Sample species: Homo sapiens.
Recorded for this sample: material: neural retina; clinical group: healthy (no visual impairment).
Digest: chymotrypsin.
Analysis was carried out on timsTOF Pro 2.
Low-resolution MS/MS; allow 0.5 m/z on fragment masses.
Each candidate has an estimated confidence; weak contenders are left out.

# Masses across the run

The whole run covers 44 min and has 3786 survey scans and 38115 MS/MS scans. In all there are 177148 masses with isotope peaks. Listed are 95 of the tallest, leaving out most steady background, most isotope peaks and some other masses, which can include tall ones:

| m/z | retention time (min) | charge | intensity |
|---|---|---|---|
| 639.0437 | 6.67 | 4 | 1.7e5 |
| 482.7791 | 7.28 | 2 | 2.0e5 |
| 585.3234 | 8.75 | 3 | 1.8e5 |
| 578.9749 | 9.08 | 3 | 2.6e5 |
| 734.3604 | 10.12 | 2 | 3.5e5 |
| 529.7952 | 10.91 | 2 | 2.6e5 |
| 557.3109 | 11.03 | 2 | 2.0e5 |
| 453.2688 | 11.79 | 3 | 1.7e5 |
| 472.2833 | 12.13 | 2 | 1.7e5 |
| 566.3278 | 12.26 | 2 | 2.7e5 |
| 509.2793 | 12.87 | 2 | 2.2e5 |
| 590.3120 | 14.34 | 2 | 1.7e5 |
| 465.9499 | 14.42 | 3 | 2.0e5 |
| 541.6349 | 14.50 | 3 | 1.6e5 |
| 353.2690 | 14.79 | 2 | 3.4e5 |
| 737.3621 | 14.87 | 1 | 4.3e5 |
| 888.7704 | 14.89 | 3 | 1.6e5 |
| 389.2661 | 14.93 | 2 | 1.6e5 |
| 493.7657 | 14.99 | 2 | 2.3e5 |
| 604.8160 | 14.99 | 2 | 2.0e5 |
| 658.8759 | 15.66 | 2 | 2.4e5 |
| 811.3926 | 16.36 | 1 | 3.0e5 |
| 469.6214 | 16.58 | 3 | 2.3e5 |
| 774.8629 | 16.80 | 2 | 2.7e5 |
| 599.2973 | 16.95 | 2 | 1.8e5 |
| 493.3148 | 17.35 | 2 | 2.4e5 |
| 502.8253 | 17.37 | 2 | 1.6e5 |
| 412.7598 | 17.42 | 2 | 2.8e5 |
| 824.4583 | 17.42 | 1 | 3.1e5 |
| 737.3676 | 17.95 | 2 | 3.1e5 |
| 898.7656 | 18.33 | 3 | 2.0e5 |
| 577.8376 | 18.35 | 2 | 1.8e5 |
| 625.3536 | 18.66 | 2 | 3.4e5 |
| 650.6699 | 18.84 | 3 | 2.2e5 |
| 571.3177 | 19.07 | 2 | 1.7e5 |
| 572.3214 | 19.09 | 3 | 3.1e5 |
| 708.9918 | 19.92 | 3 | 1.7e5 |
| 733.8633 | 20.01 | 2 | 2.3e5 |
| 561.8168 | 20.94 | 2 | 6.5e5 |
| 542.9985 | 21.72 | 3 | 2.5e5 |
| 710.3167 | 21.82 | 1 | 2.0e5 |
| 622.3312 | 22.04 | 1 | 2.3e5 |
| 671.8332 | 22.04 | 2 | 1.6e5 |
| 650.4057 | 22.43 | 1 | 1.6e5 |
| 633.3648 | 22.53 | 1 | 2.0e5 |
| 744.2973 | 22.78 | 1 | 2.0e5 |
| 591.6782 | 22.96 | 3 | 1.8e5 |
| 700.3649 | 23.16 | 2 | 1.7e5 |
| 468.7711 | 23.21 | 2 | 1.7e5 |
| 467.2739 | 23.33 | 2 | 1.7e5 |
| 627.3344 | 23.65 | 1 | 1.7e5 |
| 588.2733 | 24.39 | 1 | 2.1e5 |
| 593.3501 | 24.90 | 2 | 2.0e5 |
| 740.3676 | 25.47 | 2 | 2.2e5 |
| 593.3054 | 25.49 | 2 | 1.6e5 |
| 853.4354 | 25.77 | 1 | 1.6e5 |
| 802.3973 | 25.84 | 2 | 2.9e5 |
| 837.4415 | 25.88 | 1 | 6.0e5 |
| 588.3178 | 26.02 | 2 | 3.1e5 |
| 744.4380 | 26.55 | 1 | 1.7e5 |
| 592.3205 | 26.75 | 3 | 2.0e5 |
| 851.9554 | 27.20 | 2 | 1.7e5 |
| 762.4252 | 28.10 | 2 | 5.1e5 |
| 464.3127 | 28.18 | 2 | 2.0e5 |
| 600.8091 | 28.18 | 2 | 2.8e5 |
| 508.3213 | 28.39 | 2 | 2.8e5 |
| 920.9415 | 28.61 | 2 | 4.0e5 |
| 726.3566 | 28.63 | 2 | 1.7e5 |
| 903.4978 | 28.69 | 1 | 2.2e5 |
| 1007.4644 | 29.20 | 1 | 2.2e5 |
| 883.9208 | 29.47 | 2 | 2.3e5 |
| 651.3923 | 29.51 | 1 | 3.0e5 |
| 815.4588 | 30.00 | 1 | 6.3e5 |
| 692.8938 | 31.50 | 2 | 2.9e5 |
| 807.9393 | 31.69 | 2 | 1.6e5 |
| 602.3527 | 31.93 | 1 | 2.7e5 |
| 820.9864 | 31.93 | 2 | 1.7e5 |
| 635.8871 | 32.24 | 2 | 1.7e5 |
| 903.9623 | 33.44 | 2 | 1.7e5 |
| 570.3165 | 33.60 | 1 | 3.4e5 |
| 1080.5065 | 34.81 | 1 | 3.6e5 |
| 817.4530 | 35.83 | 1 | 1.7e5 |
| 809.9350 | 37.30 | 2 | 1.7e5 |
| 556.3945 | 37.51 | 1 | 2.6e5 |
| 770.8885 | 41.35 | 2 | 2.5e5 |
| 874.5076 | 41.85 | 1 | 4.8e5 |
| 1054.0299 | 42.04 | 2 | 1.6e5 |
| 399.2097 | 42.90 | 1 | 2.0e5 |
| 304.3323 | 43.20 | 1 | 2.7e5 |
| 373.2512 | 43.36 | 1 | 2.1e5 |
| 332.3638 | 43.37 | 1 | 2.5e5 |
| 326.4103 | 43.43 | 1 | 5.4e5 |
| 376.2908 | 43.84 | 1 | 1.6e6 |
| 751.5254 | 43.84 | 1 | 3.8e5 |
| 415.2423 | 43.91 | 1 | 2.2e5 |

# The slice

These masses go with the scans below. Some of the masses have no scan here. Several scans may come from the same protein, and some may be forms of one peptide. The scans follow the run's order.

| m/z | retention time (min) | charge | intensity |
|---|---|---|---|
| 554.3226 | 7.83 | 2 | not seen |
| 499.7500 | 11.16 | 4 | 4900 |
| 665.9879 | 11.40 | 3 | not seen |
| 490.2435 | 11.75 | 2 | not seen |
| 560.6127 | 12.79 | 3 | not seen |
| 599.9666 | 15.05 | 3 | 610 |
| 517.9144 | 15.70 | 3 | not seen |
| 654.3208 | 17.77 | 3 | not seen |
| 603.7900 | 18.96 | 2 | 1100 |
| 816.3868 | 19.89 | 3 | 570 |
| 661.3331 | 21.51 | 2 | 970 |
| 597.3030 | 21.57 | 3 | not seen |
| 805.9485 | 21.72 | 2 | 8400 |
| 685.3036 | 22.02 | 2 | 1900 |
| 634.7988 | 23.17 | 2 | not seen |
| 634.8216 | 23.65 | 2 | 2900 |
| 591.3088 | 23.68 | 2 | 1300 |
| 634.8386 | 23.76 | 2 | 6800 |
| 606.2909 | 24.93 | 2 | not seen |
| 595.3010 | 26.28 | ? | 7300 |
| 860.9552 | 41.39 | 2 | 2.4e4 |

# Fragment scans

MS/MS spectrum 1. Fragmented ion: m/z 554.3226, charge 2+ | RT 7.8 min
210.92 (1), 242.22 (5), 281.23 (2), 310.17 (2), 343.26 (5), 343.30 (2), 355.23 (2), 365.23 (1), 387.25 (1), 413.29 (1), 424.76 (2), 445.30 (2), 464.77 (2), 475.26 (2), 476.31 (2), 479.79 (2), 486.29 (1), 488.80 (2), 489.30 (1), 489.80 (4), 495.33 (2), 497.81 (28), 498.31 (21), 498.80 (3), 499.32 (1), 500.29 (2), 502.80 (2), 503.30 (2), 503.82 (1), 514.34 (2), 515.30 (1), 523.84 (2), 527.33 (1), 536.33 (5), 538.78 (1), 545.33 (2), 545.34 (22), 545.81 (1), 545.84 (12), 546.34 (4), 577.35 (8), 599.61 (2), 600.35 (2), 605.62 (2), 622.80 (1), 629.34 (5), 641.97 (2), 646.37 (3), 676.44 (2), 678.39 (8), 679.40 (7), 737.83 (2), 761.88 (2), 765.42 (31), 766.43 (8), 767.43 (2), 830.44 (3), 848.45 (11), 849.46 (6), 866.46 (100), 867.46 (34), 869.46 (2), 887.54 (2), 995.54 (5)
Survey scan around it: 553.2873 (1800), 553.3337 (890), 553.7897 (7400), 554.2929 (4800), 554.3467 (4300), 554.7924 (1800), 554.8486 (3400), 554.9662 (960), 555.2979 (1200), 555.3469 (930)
Assigned peaks: {"b2": 242.22, "b3": 343.26, "y8-H2O^2": 424.76, "y9^2": 497.81, "precursor-H2O^2": 545.34, "y5": 577.35, "y6": 678.39, "y7": 765.42, "y7 isotope": 766.43, "y8-H2O": 848.45, "y8": 866.46, "y8 isotope": 867.46, "b8": 887.54}
ID: IKTSTTVRTT (99%)

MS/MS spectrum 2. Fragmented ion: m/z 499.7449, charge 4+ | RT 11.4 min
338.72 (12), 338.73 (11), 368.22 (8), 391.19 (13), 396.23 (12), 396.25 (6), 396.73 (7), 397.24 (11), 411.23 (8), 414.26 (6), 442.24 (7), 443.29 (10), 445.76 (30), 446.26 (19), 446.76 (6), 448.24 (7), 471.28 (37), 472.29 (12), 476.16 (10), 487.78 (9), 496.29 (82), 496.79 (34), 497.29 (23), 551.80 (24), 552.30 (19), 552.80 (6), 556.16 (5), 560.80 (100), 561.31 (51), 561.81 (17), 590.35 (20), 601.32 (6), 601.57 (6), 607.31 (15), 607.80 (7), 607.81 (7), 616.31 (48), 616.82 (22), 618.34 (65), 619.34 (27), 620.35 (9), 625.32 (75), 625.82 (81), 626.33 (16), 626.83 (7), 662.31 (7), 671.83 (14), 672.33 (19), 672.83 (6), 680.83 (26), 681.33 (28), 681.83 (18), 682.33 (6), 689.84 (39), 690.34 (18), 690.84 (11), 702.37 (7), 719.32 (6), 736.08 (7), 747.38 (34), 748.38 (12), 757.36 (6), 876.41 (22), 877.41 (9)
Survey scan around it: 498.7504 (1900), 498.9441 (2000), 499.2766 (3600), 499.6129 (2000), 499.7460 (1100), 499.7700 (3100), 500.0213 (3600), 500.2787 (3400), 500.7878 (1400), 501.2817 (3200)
Assigned peaks: {"y5^2": 338.72, "b4-H2O or y6^2": 396.23, "b4": 414.26, "a5": 443.29, "y7^2": 445.76, "b5": 471.28, "b5 isotope": 472.29, "y8^2": 496.29, "y9^2": 560.80, "a6 or y15^3": 590.35, "b6": 618.34, "y4": 619.34, "y4 isotope": 620.35, "y10^2": 625.32, "b7": 747.38, "b7 isotope": 748.38, "b8": 876.41, "b8 isotope": 877.41}
ID: KVGEGFEEETVDGRKC(cam)R (99%)

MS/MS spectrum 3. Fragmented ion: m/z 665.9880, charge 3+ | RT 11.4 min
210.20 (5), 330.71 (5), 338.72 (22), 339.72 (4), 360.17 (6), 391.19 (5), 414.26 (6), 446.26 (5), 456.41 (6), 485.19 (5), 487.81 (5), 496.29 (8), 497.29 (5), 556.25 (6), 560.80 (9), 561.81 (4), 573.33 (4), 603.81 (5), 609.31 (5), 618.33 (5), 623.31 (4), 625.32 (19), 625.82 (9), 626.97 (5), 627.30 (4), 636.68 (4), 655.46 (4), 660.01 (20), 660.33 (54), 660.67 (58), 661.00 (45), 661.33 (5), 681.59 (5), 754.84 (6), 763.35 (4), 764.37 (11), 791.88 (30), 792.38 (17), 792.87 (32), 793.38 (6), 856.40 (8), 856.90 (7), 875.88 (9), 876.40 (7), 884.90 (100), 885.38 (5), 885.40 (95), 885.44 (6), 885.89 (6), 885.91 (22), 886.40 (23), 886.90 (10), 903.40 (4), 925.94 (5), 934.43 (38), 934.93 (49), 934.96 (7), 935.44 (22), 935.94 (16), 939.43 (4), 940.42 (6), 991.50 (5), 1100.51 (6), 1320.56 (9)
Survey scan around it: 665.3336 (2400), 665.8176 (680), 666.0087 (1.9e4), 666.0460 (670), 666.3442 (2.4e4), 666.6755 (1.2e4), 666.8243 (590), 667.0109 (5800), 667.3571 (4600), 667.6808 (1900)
Same neutral mass as scan 2, in a different charge state and at about the same time. Shared peaks include scan 2's b4, b6, b8, y5^2, y8^2, y9^2 and y10^2.
Assigned peaks: {"b2-H2O": 210.20, "y5^2": 338.72, "b4": 414.26, "y8^2": 496.29, "y9^2": 560.80, "b6": 618.33, "y10^2": 625.32, "precursor-H2O^3": 660.33, "b12^2": 661.00, "y12^2": 763.35, "y13^2": 791.88, "y14^2": 856.40, "y15-H2O^2": 875.88, "b8": 876.40, "y15^2": 884.90, "y16^2": 934.93, "y8": 991.50, "b12": 1320.56}
ID: KVGEGFEEETVDGRKC(cam)R (99%)

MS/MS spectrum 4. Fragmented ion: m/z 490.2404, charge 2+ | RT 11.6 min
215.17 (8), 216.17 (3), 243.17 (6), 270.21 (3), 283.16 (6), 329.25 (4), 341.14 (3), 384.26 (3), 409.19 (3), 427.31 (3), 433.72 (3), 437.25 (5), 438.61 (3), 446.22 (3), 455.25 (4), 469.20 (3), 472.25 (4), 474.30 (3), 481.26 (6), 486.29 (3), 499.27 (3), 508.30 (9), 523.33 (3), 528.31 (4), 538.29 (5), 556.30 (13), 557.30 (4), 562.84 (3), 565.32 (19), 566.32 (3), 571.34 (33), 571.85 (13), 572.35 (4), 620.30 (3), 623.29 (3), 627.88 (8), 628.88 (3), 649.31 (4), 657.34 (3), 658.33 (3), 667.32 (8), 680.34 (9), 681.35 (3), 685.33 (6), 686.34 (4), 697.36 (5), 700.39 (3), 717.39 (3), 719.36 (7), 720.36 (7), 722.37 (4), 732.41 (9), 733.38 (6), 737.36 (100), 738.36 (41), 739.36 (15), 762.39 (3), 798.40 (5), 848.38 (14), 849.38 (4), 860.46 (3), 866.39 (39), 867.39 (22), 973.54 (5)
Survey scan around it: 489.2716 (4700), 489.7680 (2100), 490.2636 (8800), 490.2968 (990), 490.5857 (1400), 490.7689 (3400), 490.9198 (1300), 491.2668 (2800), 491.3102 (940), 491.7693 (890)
Assigned peaks: {"a2": 215.17, "b2": 243.17, "b5": 472.25, "y4": 508.30, "y5": 565.32, "y5 isotope": 566.32, "y6": 680.34, "y6 isotope": 681.35, "b7": 697.36, "y7-H2O": 719.36, "y7": 737.36, "y7 isotope": 738.36, "b8": 798.40, "y8-H2O": 848.38, "y8": 866.39, "y8 isotope": 867.39}
ID: LEGDGPKTY (99%)

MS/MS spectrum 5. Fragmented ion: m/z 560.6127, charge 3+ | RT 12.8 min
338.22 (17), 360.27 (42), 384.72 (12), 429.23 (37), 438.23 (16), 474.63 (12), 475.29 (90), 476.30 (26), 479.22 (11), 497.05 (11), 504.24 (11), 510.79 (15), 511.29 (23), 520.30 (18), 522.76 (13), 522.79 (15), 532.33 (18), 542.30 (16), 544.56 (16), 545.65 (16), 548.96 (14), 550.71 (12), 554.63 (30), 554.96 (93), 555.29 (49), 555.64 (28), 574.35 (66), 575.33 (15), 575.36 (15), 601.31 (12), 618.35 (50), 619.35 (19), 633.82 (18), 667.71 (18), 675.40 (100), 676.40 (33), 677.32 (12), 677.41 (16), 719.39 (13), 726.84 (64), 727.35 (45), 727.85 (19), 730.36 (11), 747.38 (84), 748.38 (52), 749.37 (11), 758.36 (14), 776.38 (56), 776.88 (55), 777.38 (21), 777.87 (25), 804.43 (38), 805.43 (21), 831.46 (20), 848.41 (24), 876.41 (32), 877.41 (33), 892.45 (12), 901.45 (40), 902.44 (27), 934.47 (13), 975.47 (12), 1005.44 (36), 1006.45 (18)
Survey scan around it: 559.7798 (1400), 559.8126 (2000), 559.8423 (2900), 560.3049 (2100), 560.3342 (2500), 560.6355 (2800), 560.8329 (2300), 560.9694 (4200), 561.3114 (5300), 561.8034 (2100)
Against scan 3, this peptide measures about 316.13 Da lighter. Shared peaks include scan 3's b6 and b8. Moved by the same mass, divided by the ion's charge: scan 3's y8 to 675.40 (y6 here), y8^2 to 338.22 (y6^2 here), y13^2 to 633.82 (y11^2 here), y15^2 to 726.84 (y13^2 here), y16^2 to 776.38 (y14^2 here).
Assigned peaks: {"y6^2": 338.22, "y3": 360.27, "y4": 475.29, "y4 isotope": 476.30, "precursor-H2O^3": 554.96, "y5": 574.35, "y5 isotope": 575.33, "b6-NH3": 601.31, "b6": 618.35, "b6 isotope": 619.35, "y11^2": 633.82, "y6": 675.40, "y6 isotope": 676.40, "y13^2": 726.84, "b7": 747.38, "b7 isotope": 748.38, "y14^2": 776.38, "y7": 804.43, "y7 isotope": 805.43, "b8": 876.41, "b9": 1005.44, "b9 isotope": 1006.45}
ID: KVGEGFEEETVDGRK (99%)

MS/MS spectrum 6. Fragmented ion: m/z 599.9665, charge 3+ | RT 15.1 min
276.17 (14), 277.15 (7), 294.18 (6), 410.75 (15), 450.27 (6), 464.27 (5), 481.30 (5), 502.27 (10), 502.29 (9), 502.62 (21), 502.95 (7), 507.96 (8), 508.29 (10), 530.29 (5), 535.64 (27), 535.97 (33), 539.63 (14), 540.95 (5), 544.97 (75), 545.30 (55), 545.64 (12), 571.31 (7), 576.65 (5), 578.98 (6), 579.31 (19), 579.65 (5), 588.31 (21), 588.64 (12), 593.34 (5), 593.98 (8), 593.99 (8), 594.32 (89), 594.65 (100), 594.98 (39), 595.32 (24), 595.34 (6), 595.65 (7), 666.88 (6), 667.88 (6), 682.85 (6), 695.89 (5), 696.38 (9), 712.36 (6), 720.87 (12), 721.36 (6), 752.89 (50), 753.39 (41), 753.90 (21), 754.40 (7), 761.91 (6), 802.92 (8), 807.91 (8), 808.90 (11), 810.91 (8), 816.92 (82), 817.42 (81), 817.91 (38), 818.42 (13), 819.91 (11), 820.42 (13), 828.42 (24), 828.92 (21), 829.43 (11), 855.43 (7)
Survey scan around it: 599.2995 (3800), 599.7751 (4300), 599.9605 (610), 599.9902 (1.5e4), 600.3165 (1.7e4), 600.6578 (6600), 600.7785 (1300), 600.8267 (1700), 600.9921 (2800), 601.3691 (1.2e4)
Assigned peaks: {"y2-H2O": 276.17, "y2": 294.18, "b8^2": 410.75, "b15^3 or b10^2": 544.97, "precursor-H2O^3": 594.32, "b12^2": 666.88, "y12^2": 720.87, "b14^2": 752.89, "b15^2": 816.92, "b8": 820.42, "y14^2": 828.42}
ID: AASKPHVEIRQDGDQF (90%)

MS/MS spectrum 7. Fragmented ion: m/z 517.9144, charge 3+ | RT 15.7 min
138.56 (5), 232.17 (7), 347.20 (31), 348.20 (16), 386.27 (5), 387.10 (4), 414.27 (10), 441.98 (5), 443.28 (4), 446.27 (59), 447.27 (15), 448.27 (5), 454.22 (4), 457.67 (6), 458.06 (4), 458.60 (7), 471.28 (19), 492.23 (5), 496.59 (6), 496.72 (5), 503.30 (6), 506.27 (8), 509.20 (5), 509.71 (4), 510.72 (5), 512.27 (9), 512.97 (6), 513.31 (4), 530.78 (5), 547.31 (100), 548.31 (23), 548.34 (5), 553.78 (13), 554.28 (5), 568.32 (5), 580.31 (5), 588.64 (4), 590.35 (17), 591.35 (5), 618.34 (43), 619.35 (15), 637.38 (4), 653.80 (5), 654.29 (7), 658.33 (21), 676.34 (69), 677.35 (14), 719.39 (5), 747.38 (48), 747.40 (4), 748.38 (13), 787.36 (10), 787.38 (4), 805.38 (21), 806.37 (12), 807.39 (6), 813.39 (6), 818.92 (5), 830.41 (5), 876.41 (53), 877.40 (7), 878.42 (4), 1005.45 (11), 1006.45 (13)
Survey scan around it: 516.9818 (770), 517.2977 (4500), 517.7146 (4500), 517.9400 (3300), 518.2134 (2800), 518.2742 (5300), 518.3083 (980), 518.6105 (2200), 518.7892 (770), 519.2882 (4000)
Against scan 5, the neutral mass is about 128.09 Da lighter. Recurring here: scan 5's b6, b7, b8 and b9. Shifted by that mass: scan 5's y3 to 232.17 (y2 here), y4 to 347.20 (y3 here), y5 to 446.27 (y4 here), y6 to 547.31 (y5 here), y7 to 676.34 (y6 here).
Assigned peaks: {"y2": 232.17, "y3": 347.20, "a4": 386.27, "b4": 414.27, "a5": 443.28, "y4": 446.27, "y4 isotope": 447.27, "b5-NH3": 454.22, "b5": 471.28, "b9^2": 503.30, "precursor-H2O^3": 512.27, "y5": 547.31, "y5 isotope": 548.31, "b10^2": 553.78, "a6": 590.35, "b6": 618.34, "b6 isotope": 619.35, "y6-H2O": 658.33, "y6": 676.34, "y6 isotope": 677.35, "b7": 747.38, "y7-H2O": 787.36, "y7": 805.38, "y7 isotope": 806.37, "b8": 876.41, "b8 isotope": 877.40, "b9": 1005.45}
ID: KVGEGFEEETVDGR (99%)

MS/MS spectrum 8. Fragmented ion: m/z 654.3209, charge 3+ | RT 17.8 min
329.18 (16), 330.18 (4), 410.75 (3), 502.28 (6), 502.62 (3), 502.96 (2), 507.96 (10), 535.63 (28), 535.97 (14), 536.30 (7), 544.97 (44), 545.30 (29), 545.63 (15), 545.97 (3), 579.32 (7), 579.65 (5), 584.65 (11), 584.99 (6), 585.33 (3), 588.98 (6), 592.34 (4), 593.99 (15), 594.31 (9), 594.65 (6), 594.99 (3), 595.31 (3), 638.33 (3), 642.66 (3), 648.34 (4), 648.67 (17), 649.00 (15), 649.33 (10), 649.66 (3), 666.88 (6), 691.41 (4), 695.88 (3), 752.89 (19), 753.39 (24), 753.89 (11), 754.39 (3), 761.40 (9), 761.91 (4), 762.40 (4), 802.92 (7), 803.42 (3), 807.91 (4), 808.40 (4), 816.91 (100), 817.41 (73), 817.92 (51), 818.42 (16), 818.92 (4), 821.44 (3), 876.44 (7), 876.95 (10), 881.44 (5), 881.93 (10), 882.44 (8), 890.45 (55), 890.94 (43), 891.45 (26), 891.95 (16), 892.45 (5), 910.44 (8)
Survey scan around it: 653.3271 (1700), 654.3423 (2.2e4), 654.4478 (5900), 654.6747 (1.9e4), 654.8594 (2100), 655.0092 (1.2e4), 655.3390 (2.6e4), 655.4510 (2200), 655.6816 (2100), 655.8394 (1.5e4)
Against scan 6, the neutral mass is about 163.06 Da heavier. The peaks in common include scan 6's b8^2, b12^2, b14^2 and b15^2.
Assigned peaks: {"y2": 329.18, "b8^2": 410.75, "b10^2": 545.63, "b6": 592.34, "b16^3": 594.31, "precursor-H2O^3": 648.67, "b12^2": 666.88, "b7": 691.41, "b14^2": 752.89, "b15^2": 816.91, "b16^2": 890.45}
ID: AASKPHVEIRQDGDQFY (99%)

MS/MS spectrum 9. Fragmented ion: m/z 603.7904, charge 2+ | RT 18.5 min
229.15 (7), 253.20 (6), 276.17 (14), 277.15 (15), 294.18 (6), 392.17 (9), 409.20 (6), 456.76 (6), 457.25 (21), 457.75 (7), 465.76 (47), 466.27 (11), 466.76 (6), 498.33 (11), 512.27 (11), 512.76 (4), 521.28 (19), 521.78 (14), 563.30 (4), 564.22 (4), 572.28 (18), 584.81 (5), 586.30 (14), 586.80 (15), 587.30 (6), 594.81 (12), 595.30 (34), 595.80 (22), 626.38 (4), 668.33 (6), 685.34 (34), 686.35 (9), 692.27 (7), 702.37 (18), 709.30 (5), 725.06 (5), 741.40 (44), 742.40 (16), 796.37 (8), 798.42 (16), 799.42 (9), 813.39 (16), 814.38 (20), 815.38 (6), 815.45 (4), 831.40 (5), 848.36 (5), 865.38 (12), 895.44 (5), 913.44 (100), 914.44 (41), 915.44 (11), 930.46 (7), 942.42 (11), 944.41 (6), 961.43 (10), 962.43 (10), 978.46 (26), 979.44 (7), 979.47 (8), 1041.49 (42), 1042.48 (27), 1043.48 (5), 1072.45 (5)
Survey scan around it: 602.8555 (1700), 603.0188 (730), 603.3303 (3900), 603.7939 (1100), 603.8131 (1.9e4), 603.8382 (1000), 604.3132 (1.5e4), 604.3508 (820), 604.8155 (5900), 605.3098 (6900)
Against scan 6, the neutral mass is about 591.31 Da lighter. The peaks in common include scan 6's y2. Shifted by that mass, divided by the ion's charge: that scan's b8 to 229.15 (b2 here), b14^2 to 457.25 (b8^2 here), b15^2 to 521.28 (b9^2 here).
Assigned peaks: {"b2": 229.15, "y2-H2O": 276.17, "y2-NH3": 277.15, "y2": 294.18, "y3-NH3": 392.17, "y3": 409.20, "b8^2": 457.25, "y4": 466.27, "b4": 498.33, "b9^2": 521.28, "y5-H2O": 563.30, "precursor-H2O^2": 594.81, "b5": 626.38, "y6-NH3": 692.27, "y6": 709.30, "b6": 741.40, "b6 isotope": 742.40, "b7": 798.42, "b7 isotope": 799.42, "y7-NH3": 848.36, "y7": 865.38, "b8-H2O": 895.44, "b8": 913.44, "b8 isotope": 914.44, "y8-NH3": 961.43, "y8": 978.46, "y8 isotope": 979.44, "b9": 1041.49, "b9 isotope": 1042.48}
ID: VEIRQDGDQF (99%)

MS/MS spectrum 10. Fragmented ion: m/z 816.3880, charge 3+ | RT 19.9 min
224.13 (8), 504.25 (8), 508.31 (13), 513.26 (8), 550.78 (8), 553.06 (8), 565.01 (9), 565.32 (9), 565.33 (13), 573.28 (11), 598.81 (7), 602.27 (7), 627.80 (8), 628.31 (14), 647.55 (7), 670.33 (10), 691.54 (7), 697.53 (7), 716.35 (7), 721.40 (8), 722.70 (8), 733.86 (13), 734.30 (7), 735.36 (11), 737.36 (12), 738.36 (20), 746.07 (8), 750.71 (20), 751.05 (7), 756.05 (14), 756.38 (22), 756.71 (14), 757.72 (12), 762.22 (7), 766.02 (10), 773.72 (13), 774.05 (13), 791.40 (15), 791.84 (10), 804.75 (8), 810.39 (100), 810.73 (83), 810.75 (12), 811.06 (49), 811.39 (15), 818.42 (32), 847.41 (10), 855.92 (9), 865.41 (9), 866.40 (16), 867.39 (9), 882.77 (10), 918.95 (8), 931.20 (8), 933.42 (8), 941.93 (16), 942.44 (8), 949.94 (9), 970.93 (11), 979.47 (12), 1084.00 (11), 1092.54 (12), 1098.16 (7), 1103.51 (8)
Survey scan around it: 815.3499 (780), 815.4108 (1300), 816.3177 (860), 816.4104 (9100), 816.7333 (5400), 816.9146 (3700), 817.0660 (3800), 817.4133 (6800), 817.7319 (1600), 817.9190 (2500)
Against scan 4, this peptide measures about 1467.68 Da heavier. The peaks in common include that scan's y4, y5, y7 and y8.
Assigned peaks: {"y4": 508.31, "b8^2": 513.26, "y5": 565.33, "b10^2": 627.80, "b19^3": 722.70, "y7": 737.36, "b20^3": 756.38, "y20^3": 773.72, "b13^2": 791.40, "precursor-H2O^3": 810.39, "b14^2": 855.92, "b7": 865.41, "y8": 866.40, "y8 isotope": 867.39, "b16^2": 941.93, "b17^2": 970.93, "y9": 979.47, "y10": 1092.54}
ID: ENENKIHC(cam)TQTLLEGDGPKTY (90%)

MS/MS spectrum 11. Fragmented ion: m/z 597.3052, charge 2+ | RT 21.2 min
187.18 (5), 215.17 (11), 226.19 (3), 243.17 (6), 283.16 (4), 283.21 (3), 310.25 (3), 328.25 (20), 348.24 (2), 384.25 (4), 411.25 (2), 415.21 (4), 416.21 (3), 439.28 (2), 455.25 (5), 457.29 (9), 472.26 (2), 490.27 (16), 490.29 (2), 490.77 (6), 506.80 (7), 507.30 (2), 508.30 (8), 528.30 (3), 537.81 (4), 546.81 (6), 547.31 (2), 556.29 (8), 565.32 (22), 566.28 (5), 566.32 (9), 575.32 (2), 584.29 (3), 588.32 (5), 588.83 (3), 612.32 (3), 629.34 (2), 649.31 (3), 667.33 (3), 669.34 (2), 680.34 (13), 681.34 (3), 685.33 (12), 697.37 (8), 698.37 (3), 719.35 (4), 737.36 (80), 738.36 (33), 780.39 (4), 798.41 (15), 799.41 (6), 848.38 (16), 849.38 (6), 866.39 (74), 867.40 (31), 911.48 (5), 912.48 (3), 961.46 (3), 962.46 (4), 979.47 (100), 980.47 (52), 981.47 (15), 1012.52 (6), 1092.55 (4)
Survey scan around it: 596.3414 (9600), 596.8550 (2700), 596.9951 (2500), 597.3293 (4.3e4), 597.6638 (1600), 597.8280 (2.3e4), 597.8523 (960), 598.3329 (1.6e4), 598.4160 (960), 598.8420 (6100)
Compared with scan 4, the neutral mass is about 214.13 Da heavier. Recurring here: that scan's y4, y5, y6, y7 and y8. Shifted by that mass: scan 4's b2 to 457.29 (b4 here), b7 to 911.48 (b9 here), b8 to 1012.52 (b10 here).
Assigned peaks: {"a2": 187.18, "b2": 215.17, "y2": 283.16, "b3-H2O": 310.25, "b3": 328.25, "y3": 411.25, "b4-H2O": 439.28, "b4": 457.29, "y4-H2O or y9^2": 490.27, "y4": 508.30, "y10^2": 546.81, "y5-H2O": 547.31, "y5": 565.32, "y5 isotope": 566.28, "precursor-H2O^2": 588.32, "b6": 629.34, "y6": 680.34, "y6 isotope": 681.34, "y7-H2O": 719.35, "y7": 737.36, "y7 isotope": 738.36, "y8-H2O": 848.38, "y8": 866.39, "y8 isotope": 867.40, "b9": 911.48, "b9 isotope": 912.48, "y9-H2O": 961.46, "y9-NH3": 962.46, "y9": 979.47, "y9 isotope": 980.47, "b10": 1012.52, "y10": 1092.55}
ID: TLLEGDGPKTY (99%)

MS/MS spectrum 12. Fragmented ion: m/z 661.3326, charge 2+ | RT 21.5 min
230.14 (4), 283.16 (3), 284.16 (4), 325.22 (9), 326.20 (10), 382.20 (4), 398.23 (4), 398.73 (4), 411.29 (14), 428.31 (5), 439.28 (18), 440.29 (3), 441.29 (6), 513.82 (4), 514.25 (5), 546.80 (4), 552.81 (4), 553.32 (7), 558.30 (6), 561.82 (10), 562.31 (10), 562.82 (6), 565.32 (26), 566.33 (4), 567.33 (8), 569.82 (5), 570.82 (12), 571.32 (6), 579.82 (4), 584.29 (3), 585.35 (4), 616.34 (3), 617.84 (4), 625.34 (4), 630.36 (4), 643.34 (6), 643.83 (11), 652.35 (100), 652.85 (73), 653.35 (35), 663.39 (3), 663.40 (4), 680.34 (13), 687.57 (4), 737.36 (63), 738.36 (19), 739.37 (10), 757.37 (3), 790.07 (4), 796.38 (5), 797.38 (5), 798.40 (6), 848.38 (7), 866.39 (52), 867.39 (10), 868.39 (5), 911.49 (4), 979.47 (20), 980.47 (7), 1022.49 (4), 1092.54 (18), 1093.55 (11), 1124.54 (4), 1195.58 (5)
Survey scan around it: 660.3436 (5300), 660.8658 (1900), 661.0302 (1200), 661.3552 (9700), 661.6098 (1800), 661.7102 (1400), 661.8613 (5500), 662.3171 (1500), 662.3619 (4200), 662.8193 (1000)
Compared with scan 11, this peptide measures about 128.05 Da heavier. The peaks in common include that scan's y3, y5, y6, y7, y8, y9, y10 and y10^2. Shifted by that mass: scan 11's b4 to 585.35 (b5 here), b6 to 757.37 (b7 here).
Assigned peaks: {"b2": 230.14, "y2": 283.16, "b3-H2O": 325.22, "b3-NH3": 326.20, "y3": 411.29, "a4": 428.31, "b4-NH3": 439.28, "b4-NH3 isotope": 440.29, "y10^2": 546.80, "b11-H2O^2": 561.82, "y5": 565.32, "y5 isotope": 566.33, "b5-H2O": 567.33, "b11^2": 570.82, "b5": 585.35, "b6-NH3": 625.34, "precursor-H2O^2": 652.35, "y6-NH3": 663.40, "y6": 680.34, "y7": 737.36, "y7 isotope": 738.36, "b7": 757.37, "b8-H2O": 796.38, "b8-NH3": 797.38, "y8-H2O": 848.38, "y8": 866.39, "y8 isotope": 867.39, "b9": 911.49, "y9": 979.47, "y9 isotope": 980.47, "b10-NH3": 1022.49, "y10": 1092.54, "y10 isotope": 1093.55}
ID: QTLLEGDGPKTY (99%)

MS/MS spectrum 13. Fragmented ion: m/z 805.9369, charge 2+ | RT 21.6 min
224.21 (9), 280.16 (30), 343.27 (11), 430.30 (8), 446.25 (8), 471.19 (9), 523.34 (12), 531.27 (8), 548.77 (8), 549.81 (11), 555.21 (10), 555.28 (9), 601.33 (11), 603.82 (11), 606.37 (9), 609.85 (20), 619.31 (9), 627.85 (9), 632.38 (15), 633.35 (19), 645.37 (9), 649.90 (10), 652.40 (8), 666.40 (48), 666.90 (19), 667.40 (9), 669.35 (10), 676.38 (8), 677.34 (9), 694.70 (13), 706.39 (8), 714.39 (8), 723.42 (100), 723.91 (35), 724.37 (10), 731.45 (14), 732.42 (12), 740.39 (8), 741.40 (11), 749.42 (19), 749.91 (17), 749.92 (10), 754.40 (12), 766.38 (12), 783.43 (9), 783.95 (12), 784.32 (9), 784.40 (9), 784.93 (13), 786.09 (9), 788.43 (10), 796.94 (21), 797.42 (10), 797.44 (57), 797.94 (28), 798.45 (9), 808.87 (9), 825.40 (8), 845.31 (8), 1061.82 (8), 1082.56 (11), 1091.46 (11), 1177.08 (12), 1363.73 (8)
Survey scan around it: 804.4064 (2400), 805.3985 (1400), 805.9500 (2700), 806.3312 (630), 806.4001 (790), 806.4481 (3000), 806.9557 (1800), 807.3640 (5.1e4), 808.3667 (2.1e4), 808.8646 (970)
Assigned peaks: {"b2-H2O": 224.21, "y2": 280.16, "b3": 343.27, "b4": 430.30, "b5": 531.27, "y5-NH3": 606.37, "b6": 632.38, "b12^2": 666.40, "y12-H2O^2": 676.38, "y6-H2O": 706.39, "b7-NH3": 714.39, "b13^2": 723.42, "b7": 731.45, "y13-H2O^2": 740.39, "y13^2": 749.42, "precursor-H2O^2": 796.94, "a10": 1061.82}
ID: IKTSTTVRTTEINF (99%)

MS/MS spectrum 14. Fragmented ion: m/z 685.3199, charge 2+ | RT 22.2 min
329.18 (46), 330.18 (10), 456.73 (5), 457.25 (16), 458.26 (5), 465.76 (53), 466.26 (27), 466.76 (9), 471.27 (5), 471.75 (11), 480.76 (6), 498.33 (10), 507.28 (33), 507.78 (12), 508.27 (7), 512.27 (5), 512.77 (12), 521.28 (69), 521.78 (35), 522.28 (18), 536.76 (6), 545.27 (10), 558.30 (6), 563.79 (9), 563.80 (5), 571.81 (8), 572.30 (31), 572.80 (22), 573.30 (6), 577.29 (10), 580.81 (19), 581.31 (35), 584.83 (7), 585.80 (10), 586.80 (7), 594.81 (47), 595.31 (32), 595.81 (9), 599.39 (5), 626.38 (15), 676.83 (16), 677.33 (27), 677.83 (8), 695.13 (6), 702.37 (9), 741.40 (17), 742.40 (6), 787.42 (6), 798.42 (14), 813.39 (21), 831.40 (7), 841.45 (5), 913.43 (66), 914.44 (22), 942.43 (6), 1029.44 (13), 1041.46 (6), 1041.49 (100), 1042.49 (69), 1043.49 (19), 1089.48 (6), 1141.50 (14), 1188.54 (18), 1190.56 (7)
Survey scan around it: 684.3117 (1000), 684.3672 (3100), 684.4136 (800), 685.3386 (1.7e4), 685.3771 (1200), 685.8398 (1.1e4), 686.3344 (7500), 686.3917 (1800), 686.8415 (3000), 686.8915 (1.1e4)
Compared with scan 9, this peptide measures about 163.06 Da heavier. Shared peaks include that scan's b4, b5, b6, b7, b8, b9 and b9^2. Shifted by that mass: scan 9's y2 to 457.25 (y3 here), y3 to 572.30 (y4 here), y8 to 1141.50 (y9 here).
Assigned peaks: {"y2": 329.18, "y3": 457.25, "y3 isotope": 458.26, "b4": 498.33, "b9^2": 521.28, "y4": 572.30, "b10^2": 594.81, "b5": 626.38, "b6": 741.40, "b6 isotope": 742.40, "b7": 798.42, "b8": 913.43, "b8 isotope": 914.44, "b9": 1041.49, "b9 isotope": 1042.49, "y9": 1141.50, "b10": 1188.54}
ID: VEIRQDGDQFY (99%)

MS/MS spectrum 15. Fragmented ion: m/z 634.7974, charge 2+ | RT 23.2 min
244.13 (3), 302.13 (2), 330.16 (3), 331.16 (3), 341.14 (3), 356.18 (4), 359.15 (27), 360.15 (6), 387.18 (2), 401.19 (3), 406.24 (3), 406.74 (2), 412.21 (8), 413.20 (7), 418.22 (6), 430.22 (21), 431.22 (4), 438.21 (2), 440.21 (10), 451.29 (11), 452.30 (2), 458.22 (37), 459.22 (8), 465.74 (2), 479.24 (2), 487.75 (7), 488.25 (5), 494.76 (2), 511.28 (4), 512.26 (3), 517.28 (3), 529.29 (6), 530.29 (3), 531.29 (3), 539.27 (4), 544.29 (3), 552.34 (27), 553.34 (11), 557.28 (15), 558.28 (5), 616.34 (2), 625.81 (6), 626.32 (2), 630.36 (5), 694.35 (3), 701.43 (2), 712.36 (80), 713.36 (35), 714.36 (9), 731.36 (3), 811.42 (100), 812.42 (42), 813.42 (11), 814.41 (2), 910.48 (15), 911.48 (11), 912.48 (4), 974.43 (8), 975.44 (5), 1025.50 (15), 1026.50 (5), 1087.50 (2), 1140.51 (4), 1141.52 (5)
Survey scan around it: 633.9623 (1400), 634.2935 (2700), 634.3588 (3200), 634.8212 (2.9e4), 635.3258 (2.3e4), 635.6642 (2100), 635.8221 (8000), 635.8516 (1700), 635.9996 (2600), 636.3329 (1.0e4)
Assigned peaks: {"b3": 244.13, "a4": 331.16, "b4-H2O": 341.14, "b4": 359.15, "b4 isotope": 360.15, "y6^2": 406.24, "a5": 430.22, "b5-H2O": 440.21, "y3": 451.29, "y3 isotope": 452.30, "b5": 458.22, "b5 isotope": 459.22, "a6": 529.29, "b6-H2O": 539.27, "y4": 552.34, "y4 isotope": 553.34, "b6": 557.28, "b6 isotope": 558.28, "precursor-H2O^2": 625.81, "y5-H2O": 694.35, "y5": 712.36, "y5 isotope": 713.36, "y6": 811.42, "y6 isotope": 812.42, "y7": 910.48, "y7 isotope": 911.48, "b9": 974.43, "b9 isotope": 975.44, "y8": 1025.50, "y8 isotope": 1026.50, "b10": 1087.50, "y9": 1140.51}
ID: GADDVVC(cam)TRIY (99%)

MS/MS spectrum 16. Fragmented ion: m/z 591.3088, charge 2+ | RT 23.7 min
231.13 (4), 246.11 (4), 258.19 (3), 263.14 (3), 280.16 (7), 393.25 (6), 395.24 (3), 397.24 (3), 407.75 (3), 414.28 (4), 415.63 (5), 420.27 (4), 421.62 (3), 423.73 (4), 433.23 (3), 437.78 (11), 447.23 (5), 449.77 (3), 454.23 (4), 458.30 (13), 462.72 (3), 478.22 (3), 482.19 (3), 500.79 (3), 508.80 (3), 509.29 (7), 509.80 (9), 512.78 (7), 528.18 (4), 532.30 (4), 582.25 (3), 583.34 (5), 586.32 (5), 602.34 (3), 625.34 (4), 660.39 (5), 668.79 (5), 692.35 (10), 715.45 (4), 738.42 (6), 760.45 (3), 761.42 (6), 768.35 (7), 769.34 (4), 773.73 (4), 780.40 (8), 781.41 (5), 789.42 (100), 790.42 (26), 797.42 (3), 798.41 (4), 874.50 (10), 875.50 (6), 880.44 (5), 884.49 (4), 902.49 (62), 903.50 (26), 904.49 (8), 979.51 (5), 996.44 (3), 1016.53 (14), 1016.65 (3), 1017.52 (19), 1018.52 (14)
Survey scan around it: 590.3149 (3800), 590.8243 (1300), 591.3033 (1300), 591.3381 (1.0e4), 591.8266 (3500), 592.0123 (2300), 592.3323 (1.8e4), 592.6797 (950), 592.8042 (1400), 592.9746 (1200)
Assigned peaks: {"y2-NH3": 263.14, "y2": 280.16, "y3": 393.25, "b4": 458.30, "b6": 660.39, "a7": 761.42, "b7": 789.42, "b7 isotope": 790.42, "a8": 874.50, "y7": 880.44, "b8-H2O": 884.49, "b8": 902.49, "b8 isotope": 903.50, "y8": 979.51, "b9": 1016.53}
ID: TTVRTTEINF (99%)

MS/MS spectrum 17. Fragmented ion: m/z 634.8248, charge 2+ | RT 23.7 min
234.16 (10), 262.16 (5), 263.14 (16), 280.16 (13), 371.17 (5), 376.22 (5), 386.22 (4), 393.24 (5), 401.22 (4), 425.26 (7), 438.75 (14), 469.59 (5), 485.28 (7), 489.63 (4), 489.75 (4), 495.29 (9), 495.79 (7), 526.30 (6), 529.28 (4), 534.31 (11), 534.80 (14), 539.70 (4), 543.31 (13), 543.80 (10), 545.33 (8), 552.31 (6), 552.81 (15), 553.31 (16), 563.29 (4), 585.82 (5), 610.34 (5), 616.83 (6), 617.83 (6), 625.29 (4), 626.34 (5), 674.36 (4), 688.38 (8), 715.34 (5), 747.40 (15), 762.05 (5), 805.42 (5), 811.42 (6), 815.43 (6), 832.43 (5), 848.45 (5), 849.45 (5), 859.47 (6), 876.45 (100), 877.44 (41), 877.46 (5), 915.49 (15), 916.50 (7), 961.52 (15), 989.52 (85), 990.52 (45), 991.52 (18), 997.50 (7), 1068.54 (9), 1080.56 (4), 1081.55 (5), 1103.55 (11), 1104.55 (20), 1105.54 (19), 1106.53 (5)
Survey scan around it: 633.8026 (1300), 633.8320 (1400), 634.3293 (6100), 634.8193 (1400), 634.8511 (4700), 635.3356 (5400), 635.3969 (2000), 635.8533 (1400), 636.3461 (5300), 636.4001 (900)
Compared with scan 16, the neutral mass is about 87.03 Da heavier. Shared peaks include scan 16's y2 and y3. Shifted by that mass: scan 16's b4 to 545.33 (b5 here), b6 to 747.40 (b7 here), b7 to 876.45 (b8 here), b8 to 989.52 (b9 here), b9 to 1103.55 (b10 here).
Assigned peaks: {"y2-NH3": 263.14, "y2": 280.16, "b4-H2O": 371.17, "y3-NH3": 376.22, "y3": 393.24, "b8^2": 438.75, "b9^2": 495.29, "b5": 545.33, "b7": 747.40, "a8": 848.45, "b8-NH3": 859.47, "b8": 876.45, "b8 isotope": 877.44, "y8-H2O or a9": 961.52, "b9": 989.52, "b9 isotope": 990.52, "y9": 1080.56, "b10": 1103.55}
ID: STTVRTTEINF (99%)

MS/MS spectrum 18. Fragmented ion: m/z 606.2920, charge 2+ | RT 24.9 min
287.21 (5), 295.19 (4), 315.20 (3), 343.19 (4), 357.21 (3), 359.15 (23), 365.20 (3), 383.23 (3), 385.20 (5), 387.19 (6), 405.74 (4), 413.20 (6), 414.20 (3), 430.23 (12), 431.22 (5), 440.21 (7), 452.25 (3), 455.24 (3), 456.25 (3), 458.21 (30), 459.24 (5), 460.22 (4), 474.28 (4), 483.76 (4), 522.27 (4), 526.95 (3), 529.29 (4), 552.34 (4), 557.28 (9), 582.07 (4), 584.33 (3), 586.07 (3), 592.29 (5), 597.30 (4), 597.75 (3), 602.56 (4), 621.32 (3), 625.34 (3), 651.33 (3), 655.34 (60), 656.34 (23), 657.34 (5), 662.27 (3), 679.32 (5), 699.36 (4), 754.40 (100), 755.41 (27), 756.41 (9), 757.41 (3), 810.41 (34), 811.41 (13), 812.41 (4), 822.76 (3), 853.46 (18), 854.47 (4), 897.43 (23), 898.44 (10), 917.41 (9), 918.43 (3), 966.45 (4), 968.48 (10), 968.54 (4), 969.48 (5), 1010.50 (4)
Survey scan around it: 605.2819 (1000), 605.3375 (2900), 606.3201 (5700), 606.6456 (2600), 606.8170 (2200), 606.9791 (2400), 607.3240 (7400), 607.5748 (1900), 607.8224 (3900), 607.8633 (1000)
Relative to scan 15, this peptide measures about 57.01 Da lighter. Recurring here: scan 15's b4, b5, b6 and y4. Shifted by that mass: that scan's b9 to 917.41, y5 to 655.34, y6 to 754.40, y7 to 853.46, y8 to 968.48.
Assigned peaks: {"y2": 295.19, "b4": 359.15, "a5": 430.23, "b5-H2O": 440.21, "b5": 458.21, "b5 isotope": 459.24, "a6": 529.29, "y4": 552.34, "b6": 557.28, "y5": 655.34, "y5 isotope": 656.34, "y6": 754.40, "y6 isotope": 755.41, "y7": 853.46, "y7 isotope": 854.47, "b9": 917.41, "b9 isotope": 918.43, "y8": 968.48}
ID: GADDVVCTRIY (99%)

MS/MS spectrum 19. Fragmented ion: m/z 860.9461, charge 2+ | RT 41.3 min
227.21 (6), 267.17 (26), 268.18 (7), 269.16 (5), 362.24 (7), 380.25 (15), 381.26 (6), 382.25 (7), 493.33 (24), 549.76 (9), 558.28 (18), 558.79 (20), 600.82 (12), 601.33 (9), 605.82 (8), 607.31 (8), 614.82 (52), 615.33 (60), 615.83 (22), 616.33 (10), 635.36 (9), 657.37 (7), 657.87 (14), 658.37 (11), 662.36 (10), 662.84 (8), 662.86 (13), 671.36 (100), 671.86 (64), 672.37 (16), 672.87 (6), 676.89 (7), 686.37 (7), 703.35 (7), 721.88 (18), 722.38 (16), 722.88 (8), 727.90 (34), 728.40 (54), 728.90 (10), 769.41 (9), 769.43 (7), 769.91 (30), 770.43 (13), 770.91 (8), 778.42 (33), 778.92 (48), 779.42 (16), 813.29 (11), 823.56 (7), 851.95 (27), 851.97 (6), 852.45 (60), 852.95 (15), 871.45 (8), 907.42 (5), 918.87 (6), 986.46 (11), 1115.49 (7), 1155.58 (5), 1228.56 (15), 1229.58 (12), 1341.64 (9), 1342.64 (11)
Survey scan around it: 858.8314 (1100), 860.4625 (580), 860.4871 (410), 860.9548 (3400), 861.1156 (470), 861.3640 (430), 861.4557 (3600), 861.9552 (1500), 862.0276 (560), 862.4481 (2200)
Assigned peaks: {"y2": 267.17, "y3-H2O": 362.24, "y3": 380.25, "y4": 493.33, "b9^2": 558.28, "b10^2": 614.82, "a5": 658.37, "b11^2": 671.36, "b5": 686.37, "b12^2": 727.90, "b13^2": 778.42, "precursor-H2O^2": 851.95, "b7": 871.45, "b8": 986.46, "b9": 1115.49, "b10": 1228.56, "b10 isotope": 1229.58, "b11": 1341.64}
ID: WTRELANDELILTF (99%)

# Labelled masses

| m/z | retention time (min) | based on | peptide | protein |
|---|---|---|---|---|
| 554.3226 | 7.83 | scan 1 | IKTSTTVRTT | CRABP1 (or a close relative) |
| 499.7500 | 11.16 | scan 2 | KVGEGFEEETVDGRKC(cam)R | CRABP1 |
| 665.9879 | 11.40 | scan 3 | KVGEGFEEETVDGRKC(cam)R | CRABP1 |
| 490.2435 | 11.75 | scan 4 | LEGDGPKTY | CRABP1 |
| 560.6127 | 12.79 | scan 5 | KVGEGFEEETVDGRK | CRABP1 |
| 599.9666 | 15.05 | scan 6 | AASKPHVEIRQDGDQF | CRABP1 |
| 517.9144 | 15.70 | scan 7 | KVGEGFEEETVDGR | CRABP1 |
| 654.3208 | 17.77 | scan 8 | AASKPHVEIRQDGDQFY | CRABP1 |
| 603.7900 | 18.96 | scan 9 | VEIRQDGDQF | CRABP1 |
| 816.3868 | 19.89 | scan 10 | ENENKIHC(cam)TQTLLEGDGPKTY | CRABP1 |
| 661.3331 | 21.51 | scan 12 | QTLLEGDGPKTY | CRABP1 |
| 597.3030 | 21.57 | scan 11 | TLLEGDGPKTY | CRABP1 |
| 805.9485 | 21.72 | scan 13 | IKTSTTVRTTEINF | CRABP1 (or a close relative) |
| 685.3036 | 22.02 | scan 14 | VEIRQDGDQFY | CRABP1 |
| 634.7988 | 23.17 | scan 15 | GADDVVC(cam)TRIY | CRABP1 |
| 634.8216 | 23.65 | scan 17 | STTVRTTEINF | CRABP1 (or a close relative) |
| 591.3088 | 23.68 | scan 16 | TTVRTTEINF | CRABP1 (or a close relative) |
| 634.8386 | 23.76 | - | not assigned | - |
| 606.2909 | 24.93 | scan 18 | GADDVVCTRIY | CRABP1 |
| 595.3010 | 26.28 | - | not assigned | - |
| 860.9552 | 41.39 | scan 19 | WTRELANDELILTF | CRABP1 |

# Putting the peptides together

- Scans 1, 2, 3, 4, 5, 6, 7, 8, 9, 10, 11, 12, 13, 14, 15, 16, 17, 18 and 19: 17 peptides of Cellular retinoic acid-binding protein 1 (CRABP1, P29762). These scans cover residues 36-83 and 89-134 of its 137 residues. 4 of the peptides could also come from a close relative.